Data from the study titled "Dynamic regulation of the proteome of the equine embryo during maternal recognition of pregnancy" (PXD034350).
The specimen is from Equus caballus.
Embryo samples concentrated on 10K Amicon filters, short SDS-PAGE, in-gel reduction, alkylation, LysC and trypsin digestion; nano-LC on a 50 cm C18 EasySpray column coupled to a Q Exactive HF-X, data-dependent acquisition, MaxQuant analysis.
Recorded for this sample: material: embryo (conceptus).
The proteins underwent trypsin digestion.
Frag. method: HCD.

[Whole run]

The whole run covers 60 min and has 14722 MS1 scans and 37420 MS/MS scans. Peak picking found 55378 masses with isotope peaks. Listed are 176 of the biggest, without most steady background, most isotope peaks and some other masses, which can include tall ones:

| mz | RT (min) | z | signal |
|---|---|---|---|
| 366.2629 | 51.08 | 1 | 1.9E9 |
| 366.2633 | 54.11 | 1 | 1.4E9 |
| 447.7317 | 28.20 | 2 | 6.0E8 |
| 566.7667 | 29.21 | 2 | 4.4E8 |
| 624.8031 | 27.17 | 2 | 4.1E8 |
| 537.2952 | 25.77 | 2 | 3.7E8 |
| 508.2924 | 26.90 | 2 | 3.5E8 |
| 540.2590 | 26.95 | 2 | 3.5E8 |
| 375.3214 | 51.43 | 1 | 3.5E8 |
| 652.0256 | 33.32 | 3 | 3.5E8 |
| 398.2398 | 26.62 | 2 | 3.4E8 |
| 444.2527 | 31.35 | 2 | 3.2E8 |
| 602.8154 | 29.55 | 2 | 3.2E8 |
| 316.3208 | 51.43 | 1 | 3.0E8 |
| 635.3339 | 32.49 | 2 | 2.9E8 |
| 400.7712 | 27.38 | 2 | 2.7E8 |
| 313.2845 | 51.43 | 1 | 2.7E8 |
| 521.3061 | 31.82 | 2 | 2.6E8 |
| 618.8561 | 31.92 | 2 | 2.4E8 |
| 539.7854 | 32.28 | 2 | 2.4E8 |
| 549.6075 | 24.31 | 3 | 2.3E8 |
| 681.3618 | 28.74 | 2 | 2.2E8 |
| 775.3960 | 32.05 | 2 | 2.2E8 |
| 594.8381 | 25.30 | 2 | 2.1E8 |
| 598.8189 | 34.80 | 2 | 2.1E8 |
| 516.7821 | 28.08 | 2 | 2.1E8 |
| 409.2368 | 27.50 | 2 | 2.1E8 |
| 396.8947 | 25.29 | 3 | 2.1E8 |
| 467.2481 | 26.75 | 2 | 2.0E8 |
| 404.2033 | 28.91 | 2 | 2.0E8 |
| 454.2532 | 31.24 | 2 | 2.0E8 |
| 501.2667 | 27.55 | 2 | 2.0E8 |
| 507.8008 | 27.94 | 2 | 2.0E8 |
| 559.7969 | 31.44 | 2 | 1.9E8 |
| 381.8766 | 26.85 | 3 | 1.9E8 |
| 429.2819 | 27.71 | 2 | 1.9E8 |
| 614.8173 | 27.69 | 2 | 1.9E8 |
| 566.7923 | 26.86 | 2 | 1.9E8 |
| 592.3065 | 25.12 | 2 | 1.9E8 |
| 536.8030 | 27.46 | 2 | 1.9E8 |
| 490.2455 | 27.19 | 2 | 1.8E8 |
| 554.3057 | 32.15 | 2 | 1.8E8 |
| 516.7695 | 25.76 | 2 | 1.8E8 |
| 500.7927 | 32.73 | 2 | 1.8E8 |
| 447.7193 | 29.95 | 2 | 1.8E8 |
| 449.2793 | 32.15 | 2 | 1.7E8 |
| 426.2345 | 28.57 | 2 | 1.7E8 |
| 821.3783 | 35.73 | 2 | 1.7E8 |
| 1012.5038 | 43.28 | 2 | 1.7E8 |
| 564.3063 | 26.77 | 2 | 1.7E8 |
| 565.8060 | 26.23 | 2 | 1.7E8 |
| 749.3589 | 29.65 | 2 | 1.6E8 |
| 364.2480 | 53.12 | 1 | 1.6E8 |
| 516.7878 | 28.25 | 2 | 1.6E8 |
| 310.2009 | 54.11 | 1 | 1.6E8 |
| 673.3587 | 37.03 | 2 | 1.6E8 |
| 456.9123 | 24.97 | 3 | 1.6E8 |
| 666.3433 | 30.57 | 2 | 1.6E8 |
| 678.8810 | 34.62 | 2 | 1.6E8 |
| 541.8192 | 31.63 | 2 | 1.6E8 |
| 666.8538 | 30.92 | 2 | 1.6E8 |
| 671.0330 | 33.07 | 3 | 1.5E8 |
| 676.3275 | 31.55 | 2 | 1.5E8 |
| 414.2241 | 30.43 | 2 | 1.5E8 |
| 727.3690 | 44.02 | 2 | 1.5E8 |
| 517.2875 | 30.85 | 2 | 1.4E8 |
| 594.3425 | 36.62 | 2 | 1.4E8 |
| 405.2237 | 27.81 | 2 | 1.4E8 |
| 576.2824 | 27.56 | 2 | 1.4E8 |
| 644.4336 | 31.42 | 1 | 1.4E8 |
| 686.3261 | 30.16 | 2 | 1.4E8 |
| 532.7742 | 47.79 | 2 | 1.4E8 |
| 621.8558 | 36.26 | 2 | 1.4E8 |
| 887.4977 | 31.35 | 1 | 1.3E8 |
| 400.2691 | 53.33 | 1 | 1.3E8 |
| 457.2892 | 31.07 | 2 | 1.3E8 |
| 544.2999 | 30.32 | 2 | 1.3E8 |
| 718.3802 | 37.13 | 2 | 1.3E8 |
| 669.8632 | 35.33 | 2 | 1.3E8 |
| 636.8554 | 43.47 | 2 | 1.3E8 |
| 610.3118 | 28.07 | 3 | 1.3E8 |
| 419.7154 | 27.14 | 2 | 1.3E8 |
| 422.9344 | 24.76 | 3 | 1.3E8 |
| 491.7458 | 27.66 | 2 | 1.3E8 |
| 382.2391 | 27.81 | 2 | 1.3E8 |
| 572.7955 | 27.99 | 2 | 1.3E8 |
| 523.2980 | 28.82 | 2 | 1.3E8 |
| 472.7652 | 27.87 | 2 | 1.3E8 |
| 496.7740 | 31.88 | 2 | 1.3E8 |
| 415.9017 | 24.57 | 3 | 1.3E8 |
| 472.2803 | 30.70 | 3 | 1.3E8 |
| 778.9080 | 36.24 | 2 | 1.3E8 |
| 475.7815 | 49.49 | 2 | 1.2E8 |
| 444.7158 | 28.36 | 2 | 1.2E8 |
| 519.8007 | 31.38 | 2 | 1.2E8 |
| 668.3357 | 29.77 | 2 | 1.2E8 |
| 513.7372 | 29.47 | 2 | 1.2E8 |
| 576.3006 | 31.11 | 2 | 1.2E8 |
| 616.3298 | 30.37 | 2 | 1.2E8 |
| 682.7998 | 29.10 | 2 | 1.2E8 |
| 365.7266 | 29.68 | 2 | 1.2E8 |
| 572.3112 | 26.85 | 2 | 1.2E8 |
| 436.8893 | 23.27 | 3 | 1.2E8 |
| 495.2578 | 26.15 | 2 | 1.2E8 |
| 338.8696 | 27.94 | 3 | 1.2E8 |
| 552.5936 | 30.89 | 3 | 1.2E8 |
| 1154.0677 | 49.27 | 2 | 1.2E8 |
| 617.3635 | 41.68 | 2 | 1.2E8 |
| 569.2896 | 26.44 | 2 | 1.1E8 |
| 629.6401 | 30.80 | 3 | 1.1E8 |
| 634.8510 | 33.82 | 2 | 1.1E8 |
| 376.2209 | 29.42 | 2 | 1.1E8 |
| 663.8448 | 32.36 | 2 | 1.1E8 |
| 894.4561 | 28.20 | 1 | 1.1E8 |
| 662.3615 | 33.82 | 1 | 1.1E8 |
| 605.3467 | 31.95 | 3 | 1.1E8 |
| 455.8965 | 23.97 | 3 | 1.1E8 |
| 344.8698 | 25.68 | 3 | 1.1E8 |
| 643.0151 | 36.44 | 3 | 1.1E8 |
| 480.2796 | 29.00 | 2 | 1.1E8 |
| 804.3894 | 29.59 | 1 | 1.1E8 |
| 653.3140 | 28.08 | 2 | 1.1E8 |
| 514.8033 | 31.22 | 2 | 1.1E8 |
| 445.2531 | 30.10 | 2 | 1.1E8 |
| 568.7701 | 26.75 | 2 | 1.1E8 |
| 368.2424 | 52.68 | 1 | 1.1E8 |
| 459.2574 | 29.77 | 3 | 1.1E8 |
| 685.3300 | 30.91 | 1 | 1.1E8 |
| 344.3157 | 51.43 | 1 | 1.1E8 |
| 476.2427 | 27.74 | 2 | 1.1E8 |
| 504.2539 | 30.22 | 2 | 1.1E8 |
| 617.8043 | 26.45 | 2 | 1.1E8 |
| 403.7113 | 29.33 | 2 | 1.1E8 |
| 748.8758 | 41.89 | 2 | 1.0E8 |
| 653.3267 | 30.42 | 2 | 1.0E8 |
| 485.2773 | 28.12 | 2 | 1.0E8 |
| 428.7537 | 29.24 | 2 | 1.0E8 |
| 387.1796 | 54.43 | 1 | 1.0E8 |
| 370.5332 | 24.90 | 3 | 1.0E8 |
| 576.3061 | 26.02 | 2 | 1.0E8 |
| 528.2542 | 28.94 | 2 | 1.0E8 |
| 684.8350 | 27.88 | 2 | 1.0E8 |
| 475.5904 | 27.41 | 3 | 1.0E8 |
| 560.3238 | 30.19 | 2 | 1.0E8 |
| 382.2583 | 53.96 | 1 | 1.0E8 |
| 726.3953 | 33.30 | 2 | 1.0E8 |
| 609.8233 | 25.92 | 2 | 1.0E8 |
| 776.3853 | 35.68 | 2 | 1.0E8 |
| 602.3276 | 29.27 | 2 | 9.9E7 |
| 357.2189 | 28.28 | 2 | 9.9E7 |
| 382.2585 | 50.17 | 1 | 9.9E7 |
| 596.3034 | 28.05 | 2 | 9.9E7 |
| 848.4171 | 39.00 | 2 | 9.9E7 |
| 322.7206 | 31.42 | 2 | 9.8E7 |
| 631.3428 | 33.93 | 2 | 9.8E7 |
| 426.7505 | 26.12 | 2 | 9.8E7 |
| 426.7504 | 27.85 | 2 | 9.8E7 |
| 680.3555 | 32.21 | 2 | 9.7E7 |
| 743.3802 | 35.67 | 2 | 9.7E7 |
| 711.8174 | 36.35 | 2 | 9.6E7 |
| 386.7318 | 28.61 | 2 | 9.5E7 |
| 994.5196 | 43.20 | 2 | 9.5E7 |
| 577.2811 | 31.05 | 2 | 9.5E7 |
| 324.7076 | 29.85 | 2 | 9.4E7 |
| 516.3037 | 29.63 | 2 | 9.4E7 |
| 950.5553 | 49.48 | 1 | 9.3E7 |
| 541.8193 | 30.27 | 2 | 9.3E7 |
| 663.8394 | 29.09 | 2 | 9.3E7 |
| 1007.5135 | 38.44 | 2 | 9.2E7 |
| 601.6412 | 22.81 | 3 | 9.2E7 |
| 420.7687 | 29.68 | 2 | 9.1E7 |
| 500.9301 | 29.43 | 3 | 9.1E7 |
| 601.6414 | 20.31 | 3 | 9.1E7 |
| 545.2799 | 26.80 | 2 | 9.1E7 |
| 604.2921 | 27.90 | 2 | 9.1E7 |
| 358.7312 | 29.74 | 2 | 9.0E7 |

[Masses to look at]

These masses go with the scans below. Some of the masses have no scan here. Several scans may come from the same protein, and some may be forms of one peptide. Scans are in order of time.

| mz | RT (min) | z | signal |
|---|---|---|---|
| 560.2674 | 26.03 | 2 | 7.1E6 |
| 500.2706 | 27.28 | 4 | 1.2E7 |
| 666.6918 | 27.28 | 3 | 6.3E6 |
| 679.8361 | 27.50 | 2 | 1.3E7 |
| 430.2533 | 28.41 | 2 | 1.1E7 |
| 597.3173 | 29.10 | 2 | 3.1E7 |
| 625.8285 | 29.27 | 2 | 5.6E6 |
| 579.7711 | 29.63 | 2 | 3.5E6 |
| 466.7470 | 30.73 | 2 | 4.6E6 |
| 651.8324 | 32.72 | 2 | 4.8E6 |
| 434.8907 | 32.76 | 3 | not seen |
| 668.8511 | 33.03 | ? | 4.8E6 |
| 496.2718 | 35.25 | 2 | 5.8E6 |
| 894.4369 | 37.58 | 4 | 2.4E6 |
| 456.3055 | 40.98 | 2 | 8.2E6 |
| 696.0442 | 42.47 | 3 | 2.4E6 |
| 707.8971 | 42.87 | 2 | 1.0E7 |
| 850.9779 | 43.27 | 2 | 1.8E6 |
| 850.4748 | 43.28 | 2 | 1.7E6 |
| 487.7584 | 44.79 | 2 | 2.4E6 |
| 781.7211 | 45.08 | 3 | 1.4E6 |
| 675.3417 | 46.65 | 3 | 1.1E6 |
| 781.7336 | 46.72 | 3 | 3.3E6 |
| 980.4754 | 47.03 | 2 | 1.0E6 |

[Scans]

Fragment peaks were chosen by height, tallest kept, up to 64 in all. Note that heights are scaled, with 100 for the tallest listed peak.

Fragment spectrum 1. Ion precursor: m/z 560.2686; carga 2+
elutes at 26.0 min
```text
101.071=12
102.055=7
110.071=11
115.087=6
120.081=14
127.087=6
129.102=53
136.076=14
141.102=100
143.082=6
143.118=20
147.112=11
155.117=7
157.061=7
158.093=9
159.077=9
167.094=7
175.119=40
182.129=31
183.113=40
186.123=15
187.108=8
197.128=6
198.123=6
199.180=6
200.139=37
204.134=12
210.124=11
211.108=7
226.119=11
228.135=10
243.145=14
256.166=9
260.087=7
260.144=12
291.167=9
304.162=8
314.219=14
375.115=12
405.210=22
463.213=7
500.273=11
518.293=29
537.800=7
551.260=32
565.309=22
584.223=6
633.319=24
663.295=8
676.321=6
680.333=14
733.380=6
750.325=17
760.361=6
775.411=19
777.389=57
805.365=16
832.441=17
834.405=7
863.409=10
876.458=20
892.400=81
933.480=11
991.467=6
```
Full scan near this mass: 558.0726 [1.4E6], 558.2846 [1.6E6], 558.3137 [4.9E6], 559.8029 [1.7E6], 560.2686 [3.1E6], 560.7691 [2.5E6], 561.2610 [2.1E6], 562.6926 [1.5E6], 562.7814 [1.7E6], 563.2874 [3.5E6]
Assigned peaks: 175.119 = y1+ | 304.162 = y2+ | 405.210 = y3+ | 518.293 = y4+ | 633.319 = y5+ | 805.365 = y6+ | 892.400 = y7+ | 991.467 = y8+ | 228.135 = b2+ | 158.093 = y1-NH3+ | 210.124 = b2-H2O+ | 211.108 = b2-NH3+ | 101.071 = a1+ | 200.139 = a2+ | 551.260 = precursor-H2O++ | 375.115 = internal SD(cam)D | 102.055 = imm(E)
ID: QVSD(cam)DLTER (75%)
Source protein: Prohibitin (PHB1, A0A3Q2H5B0), if the peptide is right

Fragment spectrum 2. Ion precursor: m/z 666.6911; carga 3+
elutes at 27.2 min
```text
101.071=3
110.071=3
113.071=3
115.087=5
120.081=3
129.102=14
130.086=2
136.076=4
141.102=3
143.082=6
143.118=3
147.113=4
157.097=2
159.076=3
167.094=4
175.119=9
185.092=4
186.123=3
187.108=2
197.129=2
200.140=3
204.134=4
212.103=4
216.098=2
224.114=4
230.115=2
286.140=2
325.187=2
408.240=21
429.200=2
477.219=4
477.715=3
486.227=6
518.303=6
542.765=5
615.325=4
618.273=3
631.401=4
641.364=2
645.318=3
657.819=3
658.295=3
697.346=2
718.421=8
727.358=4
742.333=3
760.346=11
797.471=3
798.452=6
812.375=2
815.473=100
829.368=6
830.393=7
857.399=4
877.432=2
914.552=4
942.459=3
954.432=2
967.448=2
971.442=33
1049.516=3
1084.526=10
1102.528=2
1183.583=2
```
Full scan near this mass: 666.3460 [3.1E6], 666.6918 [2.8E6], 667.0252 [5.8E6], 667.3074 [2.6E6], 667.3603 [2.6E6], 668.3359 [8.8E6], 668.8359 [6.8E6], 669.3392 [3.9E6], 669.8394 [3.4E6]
Assigned peaks: 175.119 = y1+ | 518.303 = y4+ | 718.421 = y6+ | 815.473 = y7+ | 408.240 = y7++ | 914.552 = y8+ | 143.082 = b2+ | 230.115 = b3+ | 645.318 = b7+ | 760.346 = b8+ | 857.399 = b9+ | 429.200 = b9++ | 971.442 = b10+ | 486.227 = b10++ | 1084.526 = b11+ | 542.765 = b11++ | 1183.583 = b12+ | 797.471 = y7-H2O+ | 798.452 = y7-NH3+ | 212.103 = b3-H2O+ | 742.333 = b8-H2O+ | 477.219 = b10-H2O++ | 477.715 = b10-NH3++ | 115.087 = a2+ | 157.097 = internal PS-CO | 159.076 = internal AS | 185.092 = internal PS | 197.129 = internal VP | 216.098 = internal TN | 325.187 = internal PNL | 641.364 = internal PSITNK
ID: AASGTKEDPNLVPSITNKR (99%)
Source protein: Cytochrome c oxidase subunit 5B, mitochondrial (ANKRD23, A0A3Q2HIK9)

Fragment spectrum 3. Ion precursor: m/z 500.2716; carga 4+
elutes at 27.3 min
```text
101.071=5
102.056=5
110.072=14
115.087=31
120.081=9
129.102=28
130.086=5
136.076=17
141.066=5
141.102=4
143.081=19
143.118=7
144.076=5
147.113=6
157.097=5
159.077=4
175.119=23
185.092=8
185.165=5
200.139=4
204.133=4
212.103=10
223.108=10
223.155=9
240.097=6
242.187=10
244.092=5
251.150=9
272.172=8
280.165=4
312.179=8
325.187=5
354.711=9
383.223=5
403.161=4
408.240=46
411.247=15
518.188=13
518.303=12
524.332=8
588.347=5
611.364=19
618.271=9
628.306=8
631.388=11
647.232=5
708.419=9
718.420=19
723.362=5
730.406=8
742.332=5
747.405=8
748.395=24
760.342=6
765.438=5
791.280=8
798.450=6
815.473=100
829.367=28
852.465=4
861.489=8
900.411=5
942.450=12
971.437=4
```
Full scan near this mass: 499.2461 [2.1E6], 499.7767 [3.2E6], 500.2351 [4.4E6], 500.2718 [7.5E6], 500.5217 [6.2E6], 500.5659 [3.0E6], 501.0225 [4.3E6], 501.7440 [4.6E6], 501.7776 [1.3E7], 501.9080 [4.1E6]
Same neutral mass as scan 2, in a different charge state and at about the same time. The peaks in common include that scan's b2+, b8+, b10+, y1+, y4+, y6+, y7+ and y7++.
Assigned peaks: 175.119 = y1+ | 518.303 = y4+ | 631.388 = y5+ | 718.420 = y6+ | 815.473 = y7+ | 408.240 = y7++ | 143.081 = b2+ | 760.342 = b8+ | 971.437 = b10+ | 798.450 = y7-NH3+ | 212.103 = b3-H2O+ | 742.332 = b8-H2O+ | 115.087 = a2+ | 141.066 = internal AS-H2O | 157.097 = internal PS-CO | 159.077 = internal AS | 185.092 = internal PS | 325.187 = internal PNL | 102.056 = imm(E)
ID: AASGTKEDPNLVPSITNKR (90%)
Source protein: Cytochrome c oxidase subunit 5B, mitochondrial (ANKRD23, A0A3Q2HIK9)

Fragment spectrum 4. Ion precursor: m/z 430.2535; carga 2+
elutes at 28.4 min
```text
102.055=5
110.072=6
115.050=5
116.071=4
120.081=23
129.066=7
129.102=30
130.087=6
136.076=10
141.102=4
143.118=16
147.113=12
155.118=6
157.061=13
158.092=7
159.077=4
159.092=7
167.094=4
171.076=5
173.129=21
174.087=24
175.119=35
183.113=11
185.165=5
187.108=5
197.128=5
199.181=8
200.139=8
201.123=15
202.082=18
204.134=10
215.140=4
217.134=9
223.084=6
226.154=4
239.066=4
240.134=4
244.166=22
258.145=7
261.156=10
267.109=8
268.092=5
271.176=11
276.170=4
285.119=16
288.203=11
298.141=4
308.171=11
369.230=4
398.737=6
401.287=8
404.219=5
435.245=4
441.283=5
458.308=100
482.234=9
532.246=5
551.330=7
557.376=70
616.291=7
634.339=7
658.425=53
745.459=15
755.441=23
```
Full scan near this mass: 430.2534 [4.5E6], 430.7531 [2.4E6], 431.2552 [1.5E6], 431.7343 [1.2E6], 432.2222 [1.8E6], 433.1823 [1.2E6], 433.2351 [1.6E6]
Assigned peaks: 175.119 = y1+ | 288.203 = y2+ | 401.287 = y3+ | 458.308 = y4+ | 557.376 = y5+ | 658.425 = y6+ | 745.459 = y7+ | 202.082 = b2+ | 158.092 = y1-NH3+ | 271.176 = y2-NH3+ | 441.283 = y4-NH3+ | 285.119 = b3-H2O+ | 174.087 = a2+ | 173.129 = internal TV-CO | 183.113 = internal TV-H2O | 201.123 = internal TV | 240.134 = internal TVG-H2O | 258.145 = internal TVG
ID: NSTVGLIR (99%)
Source protein: Enoyl-CoA hydratase, mitochondrial (ECHS1, A0A9L0TSX4)

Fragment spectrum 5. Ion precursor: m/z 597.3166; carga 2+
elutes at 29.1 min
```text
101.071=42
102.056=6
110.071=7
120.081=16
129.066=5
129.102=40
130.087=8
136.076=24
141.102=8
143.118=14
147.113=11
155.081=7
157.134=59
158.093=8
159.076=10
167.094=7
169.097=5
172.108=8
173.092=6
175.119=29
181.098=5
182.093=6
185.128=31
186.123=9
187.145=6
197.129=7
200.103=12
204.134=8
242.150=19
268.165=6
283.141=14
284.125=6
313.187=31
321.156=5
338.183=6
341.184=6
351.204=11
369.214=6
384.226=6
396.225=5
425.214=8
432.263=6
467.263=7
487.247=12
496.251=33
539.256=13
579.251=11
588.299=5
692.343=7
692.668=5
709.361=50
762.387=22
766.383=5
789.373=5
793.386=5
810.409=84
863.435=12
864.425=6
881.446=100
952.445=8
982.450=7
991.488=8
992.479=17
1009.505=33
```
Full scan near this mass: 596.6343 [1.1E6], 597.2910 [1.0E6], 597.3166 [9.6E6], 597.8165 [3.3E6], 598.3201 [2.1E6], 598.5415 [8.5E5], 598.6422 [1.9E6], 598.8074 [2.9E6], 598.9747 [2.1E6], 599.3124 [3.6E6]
Assigned peaks: 175.119 = y1+ | 338.183 = y2+ | 425.214 = y3+ | 539.256 = y4+ | 709.361 = y6+ | 810.409 = y7+ | 881.446 = y8+ | 1009.505 = y9+ | 185.128 = b2+ | 313.187 = b3+ | 384.226 = b4+ | 158.093 = y1-NH3+ | 321.156 = y2-NH3+ | 579.251 = y5-NH3+ | 793.386 = y7-NH3+ | 863.435 = y8-H2O+ | 864.425 = y8-NH3+ | 991.488 = y9-H2O+ | 992.479 = y9-NH3+ | 496.251 = y9-H2O++ | 467.263 = b5-H2O+ | 157.134 = a2+ | 155.081 = internal AT-H2O | 172.108 = internal QA-CO | 173.092 = internal AT | 200.103 = internal QA | 242.150 = internal LQ | 101.071 = imm(Q) | 136.076 = imm(Y)
ID: ALQATIGNSYR (99%)
Source protein: Lysosome-associated membrane glycoprotein 1 (LAMP1, A0A9L0TAL9)

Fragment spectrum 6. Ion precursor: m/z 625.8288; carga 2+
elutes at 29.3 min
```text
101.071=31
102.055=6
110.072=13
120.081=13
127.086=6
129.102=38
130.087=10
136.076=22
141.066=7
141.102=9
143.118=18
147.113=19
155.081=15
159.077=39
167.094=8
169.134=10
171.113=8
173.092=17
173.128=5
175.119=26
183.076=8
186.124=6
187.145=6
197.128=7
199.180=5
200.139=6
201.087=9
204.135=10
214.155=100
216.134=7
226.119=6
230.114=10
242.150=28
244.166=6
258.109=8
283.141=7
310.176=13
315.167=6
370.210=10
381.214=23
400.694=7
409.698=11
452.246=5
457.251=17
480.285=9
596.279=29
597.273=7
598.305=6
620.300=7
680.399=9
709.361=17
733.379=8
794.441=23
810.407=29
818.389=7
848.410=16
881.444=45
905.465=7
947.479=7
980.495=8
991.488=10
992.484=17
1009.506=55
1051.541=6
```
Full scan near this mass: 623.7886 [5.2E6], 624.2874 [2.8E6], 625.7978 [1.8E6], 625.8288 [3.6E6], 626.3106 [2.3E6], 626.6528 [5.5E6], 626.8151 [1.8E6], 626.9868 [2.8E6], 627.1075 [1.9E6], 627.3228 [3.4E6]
Against scan 5, this peptide measures about 57.02 Da heavier. The peaks in common include that scan's y1+, y6+, y7+, y8+ and y9+. Shifted by that mass: that scan's b2+ to 242.150, b3+ to 370.210, y4+ to 596.279 (y5+ here).
Assigned peaks: 175.119 = y1+ | 596.279 = y5+ | 709.361 = y6+ | 810.407 = y7+ | 881.444 = y8+ | 1009.506 = y9+ | 242.150 = b2+ | 370.210 = b3+ | 991.488 = y9-H2O+ | 992.484 = y9-NH3+ | 101.071 = a1+ | 214.155 = a2+ | 143.118 = internal IG-CO | 155.081 = internal AT-H2O | 171.113 = internal IG | 173.092 = internal AT | 136.076 = imm(Y)
ID: (cam)-ALQATIGNSYR (60%)
Source protein: Lysosome-associated membrane glycoprotein 1 (LAMP1, A0A9L0TAL9), if the peptide is right

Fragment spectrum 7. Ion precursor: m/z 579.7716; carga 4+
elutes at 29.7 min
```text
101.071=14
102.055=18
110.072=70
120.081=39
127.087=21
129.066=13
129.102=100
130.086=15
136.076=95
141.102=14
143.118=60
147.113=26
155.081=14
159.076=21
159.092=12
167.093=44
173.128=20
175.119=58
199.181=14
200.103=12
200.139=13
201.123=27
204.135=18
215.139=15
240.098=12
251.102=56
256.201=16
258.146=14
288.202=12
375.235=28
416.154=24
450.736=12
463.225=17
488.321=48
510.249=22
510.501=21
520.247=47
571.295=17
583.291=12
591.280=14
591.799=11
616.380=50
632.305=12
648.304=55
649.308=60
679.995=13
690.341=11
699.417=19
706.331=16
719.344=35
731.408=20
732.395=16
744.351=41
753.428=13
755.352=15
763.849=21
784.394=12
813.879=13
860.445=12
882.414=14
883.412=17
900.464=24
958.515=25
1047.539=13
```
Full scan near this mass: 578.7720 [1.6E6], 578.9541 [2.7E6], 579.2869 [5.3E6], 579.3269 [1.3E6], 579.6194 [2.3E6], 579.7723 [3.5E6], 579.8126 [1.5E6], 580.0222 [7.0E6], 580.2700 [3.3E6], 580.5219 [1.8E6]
Assigned peaks: 175.119 = y1+ | 288.202 = y2+ | 375.235 = y3+ | 488.321 = y4+ | 616.380 = y5+ | 753.428 = y6+ | 591.799 = y9++ | 649.308 = y10++ | 706.331 = y11++ | 763.849 = y12++ | 679.995 = y16+++ | 510.249 = y16++++ | 416.154 = b3+ | 583.291 = y9-NH3++ | 251.102 = a2+ | 101.071 = imm(Q) | 102.055 = imm(E) | 110.072 = imm(H) | 120.081 = imm(F) | 136.076 = imm(Y) | 510.501 = y16++++ isotope
ID: DYHFKVDNDENE(cam)HQLSLR (30%); alternatively DYHFKVDNDE(cam)NEHQLSLR (30%); alternatively DYHFKVDNDENEH(cam)QLSLR (10%); alternatively DYHFKVDND(cam)ENEHQLSLR (5%)
The doubt is over which residue is modified.
Source protein: Nucleophosmin (NPM1, F6X9D3), if the peptide is right

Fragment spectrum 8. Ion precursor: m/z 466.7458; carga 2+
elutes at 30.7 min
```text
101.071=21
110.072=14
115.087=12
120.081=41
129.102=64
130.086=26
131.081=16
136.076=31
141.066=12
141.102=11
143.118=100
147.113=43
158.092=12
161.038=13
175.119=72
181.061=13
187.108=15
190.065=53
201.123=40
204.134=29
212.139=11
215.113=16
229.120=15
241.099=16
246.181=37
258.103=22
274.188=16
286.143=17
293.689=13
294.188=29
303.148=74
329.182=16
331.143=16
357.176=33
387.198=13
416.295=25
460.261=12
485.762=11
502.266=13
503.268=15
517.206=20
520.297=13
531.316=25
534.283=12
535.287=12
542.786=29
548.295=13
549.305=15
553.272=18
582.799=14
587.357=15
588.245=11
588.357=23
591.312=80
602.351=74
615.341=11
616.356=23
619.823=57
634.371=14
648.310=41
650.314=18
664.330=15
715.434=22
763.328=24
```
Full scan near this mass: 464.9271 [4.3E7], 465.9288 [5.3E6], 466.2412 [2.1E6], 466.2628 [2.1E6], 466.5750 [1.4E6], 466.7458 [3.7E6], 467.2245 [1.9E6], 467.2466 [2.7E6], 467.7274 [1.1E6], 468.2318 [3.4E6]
Assigned peaks: 147.113 = y1+ | 246.181 = y2+ | 531.316 = y5+ | 602.351 = y6+ | 715.434 = y7+ | 331.143 = b2+ | 517.206 = b4+ | 588.245 = b5+ | 129.102 = y1-H2O+ | 130.086 = y1-NH3+ | 190.065 = a1+ | 303.148 = a2+ | 357.176 = internal ADAV
ID: (cam)-C(cam)LADAVVK (75%)
Source protein: MICOS complex subunit MIC10 (MICOS10, A0A3Q2L0F9), if the peptide is right

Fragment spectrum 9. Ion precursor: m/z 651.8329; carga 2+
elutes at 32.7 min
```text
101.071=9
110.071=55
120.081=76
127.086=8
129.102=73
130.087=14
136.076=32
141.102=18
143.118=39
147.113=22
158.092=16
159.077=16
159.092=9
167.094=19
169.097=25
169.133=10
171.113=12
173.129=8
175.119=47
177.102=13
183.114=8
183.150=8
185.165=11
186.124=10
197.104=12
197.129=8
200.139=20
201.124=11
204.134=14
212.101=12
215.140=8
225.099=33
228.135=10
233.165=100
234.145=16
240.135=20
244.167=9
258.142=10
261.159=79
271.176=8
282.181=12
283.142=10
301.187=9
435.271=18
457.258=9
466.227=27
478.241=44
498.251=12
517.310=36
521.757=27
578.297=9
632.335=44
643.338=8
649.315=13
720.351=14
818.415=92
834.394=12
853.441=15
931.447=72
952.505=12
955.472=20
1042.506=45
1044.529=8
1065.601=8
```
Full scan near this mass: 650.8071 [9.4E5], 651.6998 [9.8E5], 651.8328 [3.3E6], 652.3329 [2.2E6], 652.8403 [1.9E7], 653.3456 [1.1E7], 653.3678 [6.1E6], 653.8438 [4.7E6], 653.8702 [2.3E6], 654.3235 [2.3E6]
Assigned peaks: 175.119 = y1+ | 517.310 = y4+ | 632.335 = y5+ | 818.415 = y6+ | 955.472 = y7+ | 478.241 = y7++ | 1042.506 = y8+ | 521.757 = y8++ | 578.297 = y9++ | 261.159 = b2+ | 158.092 = y1-NH3+ | 233.165 = a2+ | 173.129 = internal LS-CO | 183.114 = internal LS-H2O | 197.104 = internal SH-CO | 197.129 = internal LT-H2O | 201.124 = internal LS | 215.140 = internal LT | 225.099 = internal SH | 101.071 = imm(Q) | 110.071 = imm(H) | 120.081 = imm(F) | 159.092 = imm(W)
ID: FLSHWDQLTR (99%)
Source protein: Enoyl-CoA hydratase, mitochondrial (ECHS1, A0A9L0TSX4)

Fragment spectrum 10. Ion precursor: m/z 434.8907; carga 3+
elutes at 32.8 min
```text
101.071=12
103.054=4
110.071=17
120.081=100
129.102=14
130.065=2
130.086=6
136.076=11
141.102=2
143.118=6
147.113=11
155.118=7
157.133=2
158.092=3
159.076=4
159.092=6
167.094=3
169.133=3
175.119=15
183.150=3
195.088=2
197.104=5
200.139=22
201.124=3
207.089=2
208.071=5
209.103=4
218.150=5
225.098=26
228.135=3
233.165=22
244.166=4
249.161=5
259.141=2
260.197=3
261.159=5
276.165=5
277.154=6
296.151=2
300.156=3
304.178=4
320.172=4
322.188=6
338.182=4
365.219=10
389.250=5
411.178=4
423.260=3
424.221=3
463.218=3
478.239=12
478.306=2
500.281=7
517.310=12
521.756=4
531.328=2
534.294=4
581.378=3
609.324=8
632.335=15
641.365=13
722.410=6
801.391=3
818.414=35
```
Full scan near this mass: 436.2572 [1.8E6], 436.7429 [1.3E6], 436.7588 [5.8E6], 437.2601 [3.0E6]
The same neutral mass as scan 9, in a different charge state and at about the same time. Shared peaks include that scan's b2+, y1+, y4+, y5+, y6+, y7++ and y8++.
Assigned peaks: 175.119 = y1+ | 276.165 = y2+ | 389.250 = y3+ | 517.310 = y4+ | 632.335 = y5+ | 818.414 = y6+ | 478.239 = y7++ | 521.756 = y8++ | 261.159 = b2+ | 158.092 = y1-NH3+ | 259.141 = y2-NH3+ | 500.281 = y4-NH3+ | 801.391 = y6-NH3+ | 233.165 = a2+ | 197.104 = internal SH-CO | 201.124 = internal LS | 207.089 = internal SH-H2O | 225.098 = internal SH | 320.172 = internal LSH-H2O | 338.182 = internal LSH | 411.178 = internal SHW | 101.071 = imm(Q) | 110.071 = imm(H) | 120.081 = imm(F) | 159.092 = imm(W)
ID: FLSHWDQLTR (99%)
Source protein: Enoyl-CoA hydratase, mitochondrial (ECHS1, A0A9L0TSX4)

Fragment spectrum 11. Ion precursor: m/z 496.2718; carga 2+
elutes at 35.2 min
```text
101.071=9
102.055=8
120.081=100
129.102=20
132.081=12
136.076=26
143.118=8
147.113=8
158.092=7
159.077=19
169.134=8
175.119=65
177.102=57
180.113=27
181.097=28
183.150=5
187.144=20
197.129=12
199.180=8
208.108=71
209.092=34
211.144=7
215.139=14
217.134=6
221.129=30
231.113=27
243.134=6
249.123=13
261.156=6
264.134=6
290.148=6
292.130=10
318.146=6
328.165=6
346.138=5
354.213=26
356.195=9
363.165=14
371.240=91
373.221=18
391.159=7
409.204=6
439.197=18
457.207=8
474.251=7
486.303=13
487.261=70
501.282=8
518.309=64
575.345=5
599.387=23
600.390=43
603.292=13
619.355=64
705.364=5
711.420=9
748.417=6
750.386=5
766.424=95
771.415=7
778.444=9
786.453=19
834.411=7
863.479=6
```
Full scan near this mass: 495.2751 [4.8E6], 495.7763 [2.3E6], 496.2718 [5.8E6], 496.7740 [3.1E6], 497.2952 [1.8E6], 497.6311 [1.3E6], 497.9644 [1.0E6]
Assigned peaks: 175.119 = y1+ | 371.240 = y3+ | 518.309 = y4+ | 619.355 = y5+ | 766.424 = y6+ | 863.479 = y7+ | 158.092 = y1-NH3+ | 354.213 = y3-NH3+ | 501.282 = y4-NH3+ | 748.417 = y6-H2O+ | 208.108 = b2-H2O+ | 209.092 = b2-NH3+ | 457.207 = b4-NH3+ | 603.292 = b5-H2O+ | 101.071 = a1+ | 487.261 = precursor-H2O++ | 169.134 = internal PV-CO | 197.129 = internal PV | 221.129 = internal FT-CO | 231.113 = internal FT-H2O | 249.123 = internal FT | 120.081 = imm(F)
ID: QPFTFPVR (99%)
Source protein: Chromosome 7 C11orf54 homolog (C11orf54, A0A9L0SK67)

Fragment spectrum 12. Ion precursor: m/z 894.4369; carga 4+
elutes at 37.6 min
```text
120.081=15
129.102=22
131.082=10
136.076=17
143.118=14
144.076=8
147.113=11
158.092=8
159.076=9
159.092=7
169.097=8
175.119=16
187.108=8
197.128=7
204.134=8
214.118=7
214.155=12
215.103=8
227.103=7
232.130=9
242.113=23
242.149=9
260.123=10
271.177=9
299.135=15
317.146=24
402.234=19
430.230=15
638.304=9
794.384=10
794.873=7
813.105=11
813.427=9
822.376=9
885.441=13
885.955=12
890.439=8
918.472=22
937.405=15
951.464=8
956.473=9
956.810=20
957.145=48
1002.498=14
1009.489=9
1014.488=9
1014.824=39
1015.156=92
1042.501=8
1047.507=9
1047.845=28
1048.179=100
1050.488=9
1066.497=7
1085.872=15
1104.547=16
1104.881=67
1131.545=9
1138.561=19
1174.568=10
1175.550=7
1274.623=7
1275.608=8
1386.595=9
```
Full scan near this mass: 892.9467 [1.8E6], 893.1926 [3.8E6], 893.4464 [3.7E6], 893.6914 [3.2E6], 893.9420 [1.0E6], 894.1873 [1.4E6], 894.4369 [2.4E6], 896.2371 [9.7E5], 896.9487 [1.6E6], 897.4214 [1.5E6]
Assigned peaks: 175.119 = y1+ | 822.376 = y7+ | 937.405 = y8+ | 1050.488 = y9+ | 1275.608 = y12+ | 638.304 = y12++ | 794.384 = y16++ | 1174.568 = b13+ | 158.092 = y1-NH3+
ID: LASPSGSTSSGLEVVAPEGTSAPTGGPGALDDSATIC(cam)R isolated at M+2 (60%)
Source protein: Transcription intermediary factor 1-beta (TRIM28, A0A3Q2I129), if the peptide is right

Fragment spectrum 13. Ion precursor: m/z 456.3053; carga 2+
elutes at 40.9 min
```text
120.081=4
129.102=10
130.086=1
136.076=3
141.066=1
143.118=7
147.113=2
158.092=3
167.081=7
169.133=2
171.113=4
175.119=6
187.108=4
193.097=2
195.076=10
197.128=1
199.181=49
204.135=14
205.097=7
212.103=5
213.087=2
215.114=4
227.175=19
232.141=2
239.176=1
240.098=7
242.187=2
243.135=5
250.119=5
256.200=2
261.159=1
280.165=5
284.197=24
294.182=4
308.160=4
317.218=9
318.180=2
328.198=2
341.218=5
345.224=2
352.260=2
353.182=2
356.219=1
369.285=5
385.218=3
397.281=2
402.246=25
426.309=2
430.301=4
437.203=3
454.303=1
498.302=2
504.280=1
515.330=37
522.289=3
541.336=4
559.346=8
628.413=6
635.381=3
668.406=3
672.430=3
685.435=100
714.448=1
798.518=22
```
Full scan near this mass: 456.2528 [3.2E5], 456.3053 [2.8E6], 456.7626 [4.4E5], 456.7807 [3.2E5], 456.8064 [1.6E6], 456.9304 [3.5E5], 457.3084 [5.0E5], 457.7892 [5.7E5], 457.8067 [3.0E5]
Assigned peaks: 175.119 = y1+ | 232.141 = y2+ | 345.224 = y3+ | 402.246 = y4+ | 515.330 = y5+ | 628.413 = y6+ | 685.435 = y7+ | 798.518 = y8+ | 227.175 = b2+ | 284.197 = b3+ | 397.281 = b4+ | 158.092 = y1-NH3+ | 215.114 = y2-NH3+ | 328.198 = y3-NH3+ | 385.218 = y4-NH3+ | 498.302 = y5-NH3+ | 668.406 = y7-NH3+ | 199.181 = a2+ | 256.200 = a3+ | 369.285 = a4+ | 143.118 = internal LG-CO | 171.113 = internal LG | 341.218 = internal GILG
ID: ILGILGLGR (99%)
Source protein: D-3-phosphoglycerate dehydrogenase (PHGDH, F7A9G6)

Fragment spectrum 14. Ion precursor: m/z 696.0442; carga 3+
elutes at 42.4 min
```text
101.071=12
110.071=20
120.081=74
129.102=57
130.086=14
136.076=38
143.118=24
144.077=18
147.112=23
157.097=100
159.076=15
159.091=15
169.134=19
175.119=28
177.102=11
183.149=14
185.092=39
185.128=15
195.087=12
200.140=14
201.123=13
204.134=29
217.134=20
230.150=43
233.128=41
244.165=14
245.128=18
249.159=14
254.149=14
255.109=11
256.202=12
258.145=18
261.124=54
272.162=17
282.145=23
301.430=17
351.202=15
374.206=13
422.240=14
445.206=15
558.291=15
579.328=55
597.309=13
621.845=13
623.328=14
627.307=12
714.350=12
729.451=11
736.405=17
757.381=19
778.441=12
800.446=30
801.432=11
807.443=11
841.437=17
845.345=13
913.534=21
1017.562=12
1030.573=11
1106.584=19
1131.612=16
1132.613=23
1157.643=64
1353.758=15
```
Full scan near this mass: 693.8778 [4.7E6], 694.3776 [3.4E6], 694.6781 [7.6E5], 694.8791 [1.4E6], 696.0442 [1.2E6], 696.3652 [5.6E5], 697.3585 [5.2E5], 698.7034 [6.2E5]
Assigned peaks: none
ID: unknown
Some peaks fit a peptide that may have been co-isolated: SPPYISSPVPFLGHAIAFGK/3 at m/z 695.71, with 147.112 = y1+ | 185.092 = b2+ | 204.134 = y2+ | 282.145 = b3+ | 351.202 = y3+ | 422.240 = y4+ | 445.206 = b4+ | 558.291 = b5+ | 800.446 = y8+ | 1157.643 = y11+

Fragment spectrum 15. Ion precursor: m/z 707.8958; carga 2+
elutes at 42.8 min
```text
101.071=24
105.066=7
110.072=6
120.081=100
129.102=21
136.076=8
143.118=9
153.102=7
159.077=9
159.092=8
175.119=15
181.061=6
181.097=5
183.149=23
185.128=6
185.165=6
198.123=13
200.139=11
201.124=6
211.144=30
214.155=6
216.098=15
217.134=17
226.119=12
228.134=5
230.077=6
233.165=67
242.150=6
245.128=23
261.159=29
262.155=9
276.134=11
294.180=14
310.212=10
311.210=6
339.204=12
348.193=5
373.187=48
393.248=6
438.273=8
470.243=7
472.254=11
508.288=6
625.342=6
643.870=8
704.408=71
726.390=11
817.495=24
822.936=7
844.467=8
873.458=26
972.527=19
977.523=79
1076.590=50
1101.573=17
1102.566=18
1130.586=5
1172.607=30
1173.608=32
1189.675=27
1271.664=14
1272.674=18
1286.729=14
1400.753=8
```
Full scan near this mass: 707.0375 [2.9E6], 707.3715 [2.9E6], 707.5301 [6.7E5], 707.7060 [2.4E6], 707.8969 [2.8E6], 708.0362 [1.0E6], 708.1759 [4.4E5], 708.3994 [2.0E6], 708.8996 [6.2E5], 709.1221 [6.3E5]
Assigned peaks: 175.119 = y1+ | 508.288 = y4+ | 704.408 = y6+ | 817.495 = y7+ | 977.523 = y8+ | 1076.590 = y9+ | 1189.675 = y10+ | 1286.729 = y11+ | 643.870 = y11++ | 226.119 = b2+ | 339.204 = b3+ | 438.273 = b4+ | 245.128 = y2-NH3+ | 101.071 = a1+ | 198.123 = a2+ | 311.210 = a3+ | 183.149 = internal PL-CO | 211.144 = internal PL | 310.212 = internal PLV | 470.243 = internal PLVC(cam) | 120.081 = imm(F)
ID: (cam)-APLVC(cam)LPVFVSR (85%)
Source protein: Chromosome 7 C11orf54 homolog (C11orf54, A0A9L0SK67)

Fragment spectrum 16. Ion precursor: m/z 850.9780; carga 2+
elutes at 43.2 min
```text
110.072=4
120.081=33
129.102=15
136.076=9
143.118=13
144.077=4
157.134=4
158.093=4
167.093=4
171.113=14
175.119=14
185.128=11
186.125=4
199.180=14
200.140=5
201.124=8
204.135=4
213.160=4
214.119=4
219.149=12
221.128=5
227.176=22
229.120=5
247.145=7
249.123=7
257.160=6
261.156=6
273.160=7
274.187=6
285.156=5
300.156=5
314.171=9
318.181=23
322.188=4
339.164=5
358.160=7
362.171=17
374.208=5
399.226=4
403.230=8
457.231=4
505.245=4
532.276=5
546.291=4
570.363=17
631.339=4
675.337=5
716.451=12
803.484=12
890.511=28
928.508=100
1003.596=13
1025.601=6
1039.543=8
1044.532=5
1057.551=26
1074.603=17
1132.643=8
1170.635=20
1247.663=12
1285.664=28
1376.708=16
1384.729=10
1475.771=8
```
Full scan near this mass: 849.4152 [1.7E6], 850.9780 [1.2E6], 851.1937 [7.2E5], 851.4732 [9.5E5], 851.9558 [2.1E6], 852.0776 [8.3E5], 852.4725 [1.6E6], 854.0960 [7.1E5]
Assigned peaks: 261.156 = y2+ | 570.363 = y5+ | 1074.603 = y9+ | 185.128 = b2+ | 314.171 = b3+ | 129.102 = y1-H2O+ | 157.134 = a2+ | 136.076 = imm(Y)
ID: IAEVGGVPYLMPLVNK isolated at M+1 (70%)
Source protein: Chromosome 7 C11orf54 homolog (C11orf54, A0A9L0SK67), if the peptide is right

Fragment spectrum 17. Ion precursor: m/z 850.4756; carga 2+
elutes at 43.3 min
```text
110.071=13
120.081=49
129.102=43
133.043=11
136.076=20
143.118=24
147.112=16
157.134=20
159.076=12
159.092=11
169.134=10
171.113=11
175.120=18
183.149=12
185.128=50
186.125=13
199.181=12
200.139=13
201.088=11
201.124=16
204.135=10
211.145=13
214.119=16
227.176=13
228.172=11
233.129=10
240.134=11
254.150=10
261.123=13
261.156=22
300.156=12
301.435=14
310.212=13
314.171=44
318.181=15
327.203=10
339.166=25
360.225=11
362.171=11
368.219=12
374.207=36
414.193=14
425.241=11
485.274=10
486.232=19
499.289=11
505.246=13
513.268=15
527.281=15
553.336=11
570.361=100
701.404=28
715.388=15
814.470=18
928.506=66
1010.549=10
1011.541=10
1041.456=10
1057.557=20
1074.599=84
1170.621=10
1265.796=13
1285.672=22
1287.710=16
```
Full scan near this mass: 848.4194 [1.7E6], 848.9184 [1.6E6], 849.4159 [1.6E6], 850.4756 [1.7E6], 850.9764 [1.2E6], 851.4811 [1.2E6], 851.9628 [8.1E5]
Assigned peaks: 147.112 = y1+ | 261.156 = y2+ | 360.225 = y3+ | 570.361 = y5+ | 701.404 = y6+ | 1074.599 = y9+ | 1287.710 = y12+ | 185.128 = b2+ | 314.171 = b3+ | 527.281 = b6+ | 129.102 = y1-H2O+ | 553.336 = y5-NH3+ | 157.134 = a2+ | 499.289 = a6+ | 214.119 = internal VGG | 254.150 = internal GVP | 300.156 = internal AEV | 310.212 = internal PLV | 327.203 = internal LVN | 374.207 = internal PYL | 505.246 = internal PYLM | 715.388 = internal PYLMPL | 136.076 = imm(Y)
ID: IAEVGGVPYLMPLVNK (99%)
Source protein: Chromosome 7 C11orf54 homolog (C11orf54, A0A9L0SK67)

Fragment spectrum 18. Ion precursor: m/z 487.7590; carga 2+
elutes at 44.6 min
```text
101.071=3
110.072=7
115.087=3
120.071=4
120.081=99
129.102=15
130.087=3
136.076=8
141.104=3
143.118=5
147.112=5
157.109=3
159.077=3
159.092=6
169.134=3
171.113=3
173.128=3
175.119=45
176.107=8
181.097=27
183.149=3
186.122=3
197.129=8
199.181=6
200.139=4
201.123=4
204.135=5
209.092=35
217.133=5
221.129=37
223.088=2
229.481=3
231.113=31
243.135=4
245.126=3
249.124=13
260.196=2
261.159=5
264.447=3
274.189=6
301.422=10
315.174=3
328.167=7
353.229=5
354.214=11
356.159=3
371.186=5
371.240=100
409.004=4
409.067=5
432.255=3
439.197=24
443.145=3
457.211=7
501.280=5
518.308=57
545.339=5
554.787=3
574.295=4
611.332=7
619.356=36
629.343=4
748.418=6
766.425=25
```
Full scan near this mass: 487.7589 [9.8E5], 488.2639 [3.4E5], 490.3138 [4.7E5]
Against scan 11, this peptide measures about 17.03 Da lighter. Recurring here: scan 11's y1+, y3+, y4+, y5+ and y6+.
Assigned peaks: 175.119 = y1+ | 274.189 = y2+ | 371.240 = y3+ | 518.308 = y4+ | 619.356 = y5+ | 766.425 = y6+ | 209.092 = b2+ | 356.159 = b3+ | 457.211 = b4+ | 157.109 = y1-H2O+ | 353.229 = y3-H2O+ | 354.214 = y3-NH3+ | 501.280 = y4-NH3+ | 748.418 = y6-H2O+ | 439.197 = b4-H2O+ | 181.097 = a2+ | 328.167 = a3+ | 169.134 = internal PV-CO | 197.129 = internal PV | 217.133 = internal PF-CO | 221.129 = internal FT-CO | 231.113 = internal FT-H2O | 245.126 = internal PF | 249.124 = internal FT | 101.071 = imm(Q) | 120.081 = imm(F)
ID: (pyro)-QPFTFPVR (99%)
Source protein: Chromosome 7 C11orf54 homolog (C11orf54, A0A9L0SK67)

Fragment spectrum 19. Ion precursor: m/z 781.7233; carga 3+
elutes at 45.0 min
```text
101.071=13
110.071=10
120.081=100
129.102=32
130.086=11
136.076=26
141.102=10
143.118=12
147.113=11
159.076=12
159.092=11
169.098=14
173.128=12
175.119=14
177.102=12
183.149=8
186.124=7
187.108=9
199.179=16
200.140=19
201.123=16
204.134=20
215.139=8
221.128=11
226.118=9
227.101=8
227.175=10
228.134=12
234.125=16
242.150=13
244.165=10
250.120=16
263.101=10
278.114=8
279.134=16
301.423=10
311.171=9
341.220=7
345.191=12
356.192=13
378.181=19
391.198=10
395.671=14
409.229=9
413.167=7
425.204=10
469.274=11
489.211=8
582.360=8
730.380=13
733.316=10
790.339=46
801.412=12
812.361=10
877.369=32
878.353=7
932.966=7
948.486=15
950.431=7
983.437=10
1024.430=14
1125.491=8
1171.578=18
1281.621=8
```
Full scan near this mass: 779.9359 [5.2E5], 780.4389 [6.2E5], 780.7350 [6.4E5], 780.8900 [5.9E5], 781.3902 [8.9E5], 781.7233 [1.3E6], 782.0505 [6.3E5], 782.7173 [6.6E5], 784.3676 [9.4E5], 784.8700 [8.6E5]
Assigned peaks: 147.113 = y1+ | 204.134 = y2+ | 730.380 = y7+ | 801.412 = y8+ | 948.486 = y9+ | 983.437 = b8+ | 129.102 = y1-H2O+ | 130.086 = y1-NH3+ | 186.124 = y2-H2O+ | 187.108 = y2-NH3+ | 120.081 = imm(F) | 136.076 = imm(Y)
ID: YRDFGC(cam)ALLAN(deam)LFASEGRPGK (70%); alternatively YRDFGC(cam)ALLANLFASEGRPGK isolated at M+1 (20%)
The extra dalton could be deamidation or an isotope peak.
Source protein: Chromosome 7 C11orf54 homolog (C11orf54, A0A9L0SK67)

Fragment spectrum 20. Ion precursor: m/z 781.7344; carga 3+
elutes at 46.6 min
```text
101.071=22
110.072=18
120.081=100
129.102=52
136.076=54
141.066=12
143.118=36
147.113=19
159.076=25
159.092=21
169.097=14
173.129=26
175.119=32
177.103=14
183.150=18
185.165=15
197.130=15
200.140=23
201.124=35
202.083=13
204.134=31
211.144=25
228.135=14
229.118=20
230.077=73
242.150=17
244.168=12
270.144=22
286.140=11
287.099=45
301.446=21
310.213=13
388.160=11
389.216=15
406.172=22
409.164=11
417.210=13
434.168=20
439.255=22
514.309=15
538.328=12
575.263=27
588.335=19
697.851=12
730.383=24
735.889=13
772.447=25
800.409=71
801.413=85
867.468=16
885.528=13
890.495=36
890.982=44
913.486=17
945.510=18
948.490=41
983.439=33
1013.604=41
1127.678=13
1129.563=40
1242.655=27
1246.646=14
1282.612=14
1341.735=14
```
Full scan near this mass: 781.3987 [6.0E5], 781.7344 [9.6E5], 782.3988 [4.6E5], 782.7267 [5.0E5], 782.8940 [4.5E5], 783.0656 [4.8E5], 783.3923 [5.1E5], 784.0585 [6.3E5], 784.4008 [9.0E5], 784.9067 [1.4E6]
Assigned peaks: 147.113 = y1+ | 204.134 = y2+ | 514.309 = y5+ | 730.383 = y7+ | 801.413 = y8+ | 948.490 = y9+ | 1246.646 = y12+ | 983.439 = b8+ | 697.851 = b12++ | 129.102 = y1-H2O+ | 1341.735 = y13-H2O+ | 120.081 = imm(F) | 136.076 = imm(Y)
ID: YRDFGC(cam)ALLANLFASEGRPGK isolated at M+1 (90%)
Source protein: Chromosome 7 C11orf54 homolog (C11orf54, A0A9L0SK67)

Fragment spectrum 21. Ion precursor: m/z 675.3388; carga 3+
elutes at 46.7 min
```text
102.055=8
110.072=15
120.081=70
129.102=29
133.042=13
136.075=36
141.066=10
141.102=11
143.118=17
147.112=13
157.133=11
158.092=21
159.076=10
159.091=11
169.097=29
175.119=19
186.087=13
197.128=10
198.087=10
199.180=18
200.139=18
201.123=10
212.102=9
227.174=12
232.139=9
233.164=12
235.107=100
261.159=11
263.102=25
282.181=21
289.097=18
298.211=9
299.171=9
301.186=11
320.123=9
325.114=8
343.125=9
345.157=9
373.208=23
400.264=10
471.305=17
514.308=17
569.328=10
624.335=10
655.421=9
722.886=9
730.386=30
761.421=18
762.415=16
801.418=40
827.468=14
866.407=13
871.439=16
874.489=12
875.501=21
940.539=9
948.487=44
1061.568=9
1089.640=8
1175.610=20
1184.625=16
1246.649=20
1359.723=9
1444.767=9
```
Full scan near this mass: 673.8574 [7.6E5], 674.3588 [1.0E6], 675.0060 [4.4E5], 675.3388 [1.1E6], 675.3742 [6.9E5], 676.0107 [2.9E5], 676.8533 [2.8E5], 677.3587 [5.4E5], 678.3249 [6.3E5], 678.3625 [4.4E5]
Assigned peaks: 147.112 = y1+ | 301.186 = y3+ | 514.308 = y5+ | 730.386 = y7+ | 801.418 = y8+ | 948.487 = y9+ | 1061.568 = y10+ | 1175.610 = y11+ | 1246.649 = y12+ | 1359.723 = y13+ | 263.102 = b2+ | 320.123 = b3+ | 129.102 = y1-H2O+ | 235.107 = a2+ | 289.097 = internal GC(cam)A | 298.211 = internal ALL | 299.171 = internal LAN | 345.157 = internal C(cam)AL | 102.055 = imm(E) | 120.081 = imm(F) | 133.042 = imm(C(cam))
ID: DFGC(cam)ALLANLFASEGRPGK isolated at M+1 (99%)
Source protein: Chromosome 7 C11orf54 homolog (C11orf54, A0A9L0SK67)

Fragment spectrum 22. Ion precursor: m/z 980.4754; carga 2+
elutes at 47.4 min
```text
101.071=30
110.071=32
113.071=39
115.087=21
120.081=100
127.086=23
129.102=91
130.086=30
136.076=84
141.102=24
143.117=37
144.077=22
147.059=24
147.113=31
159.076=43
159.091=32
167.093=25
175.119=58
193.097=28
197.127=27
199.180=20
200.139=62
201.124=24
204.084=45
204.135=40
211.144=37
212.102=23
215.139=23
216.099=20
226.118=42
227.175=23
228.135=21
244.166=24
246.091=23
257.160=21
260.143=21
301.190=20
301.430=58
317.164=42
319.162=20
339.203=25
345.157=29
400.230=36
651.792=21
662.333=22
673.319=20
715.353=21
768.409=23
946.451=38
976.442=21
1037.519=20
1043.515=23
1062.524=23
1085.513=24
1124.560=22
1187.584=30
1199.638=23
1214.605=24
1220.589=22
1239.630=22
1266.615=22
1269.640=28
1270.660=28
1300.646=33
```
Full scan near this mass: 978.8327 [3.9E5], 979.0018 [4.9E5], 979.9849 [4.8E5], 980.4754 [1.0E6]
Assigned peaks: none
ID: none found

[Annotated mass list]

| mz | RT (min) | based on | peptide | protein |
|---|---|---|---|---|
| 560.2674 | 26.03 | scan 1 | QVSD(cam)DLTER (uncertain) | PHB1, if the peptide is right |
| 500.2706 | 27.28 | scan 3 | AASGTKEDPNLVPSITNKR | ANKRD23 |
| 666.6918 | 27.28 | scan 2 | AASGTKEDPNLVPSITNKR | ANKRD23 |
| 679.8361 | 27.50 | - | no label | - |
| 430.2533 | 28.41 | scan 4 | NSTVGLIR | ECHS1 |
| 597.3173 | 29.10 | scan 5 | ALQATIGNSYR | LAMP1 |
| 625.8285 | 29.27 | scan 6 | (cam)-ALQATIGNSYR (uncertain) | LAMP1, if the peptide is right |
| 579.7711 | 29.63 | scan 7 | DYHFKVDNDENE(cam)HQLSLR (only a guess) | NPM1, if the peptide is right |
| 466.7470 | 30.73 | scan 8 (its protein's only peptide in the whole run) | (cam)-C(cam)LADAVVK (uncertain) | MICOS10, if the peptide is right (rests on one peptide) |
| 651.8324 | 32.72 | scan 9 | FLSHWDQLTR | ECHS1 |
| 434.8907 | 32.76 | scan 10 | FLSHWDQLTR | ECHS1 |
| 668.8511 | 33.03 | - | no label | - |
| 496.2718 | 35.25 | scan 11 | QPFTFPVR | C11orf54 |
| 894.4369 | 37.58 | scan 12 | LASPSGSTSSGLEVVAPEGTSAPTGGPGALDDSATIC(cam)R isolated at M+2 (uncertain) | TRIM28, if the peptide is right |
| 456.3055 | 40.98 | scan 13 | ILGILGLGR | PHGDH |
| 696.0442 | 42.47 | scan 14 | no label | - |
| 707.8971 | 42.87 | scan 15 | (cam)-APLVC(cam)LPVFVSR | C11orf54 |
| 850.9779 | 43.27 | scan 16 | IAEVGGVPYLMPLVNK isolated at M+1 (uncertain) | C11orf54, if the peptide is right |
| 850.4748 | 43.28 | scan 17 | IAEVGGVPYLMPLVNK | C11orf54 |
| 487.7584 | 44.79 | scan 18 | (pyro)-QPFTFPVR | C11orf54 |
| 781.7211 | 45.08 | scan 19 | YRDFGC(cam)ALLAN(deam)LFASEGRPGK (uncertain) | C11orf54 |
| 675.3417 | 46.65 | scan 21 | DFGC(cam)ALLANLFASEGRPGK isolated at M+1 | C11orf54 |
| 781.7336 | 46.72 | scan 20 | YRDFGC(cam)ALLANLFASEGRPGK isolated at M+1 | C11orf54 |
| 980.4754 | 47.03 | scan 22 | no label | - |

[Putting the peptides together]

- Scans 4, 9 and 10: 2 peptides of Enoyl-CoA hydratase, mitochondrial (ECHS1, A0A9L0TSX4). These scans cover residues 44-51 and 116-125 of its 284 residues.
- Scans 11, 15, 17, 18, 19, 20 and 21: 5 peptides of Chromosome 7 C11orf54 homolog (C11orf54, A0A9L0SK67). These scans cover residues 57-64, 72-87, 162-182 and 258-269 of its 328 residues. Scan 16 may belong here too.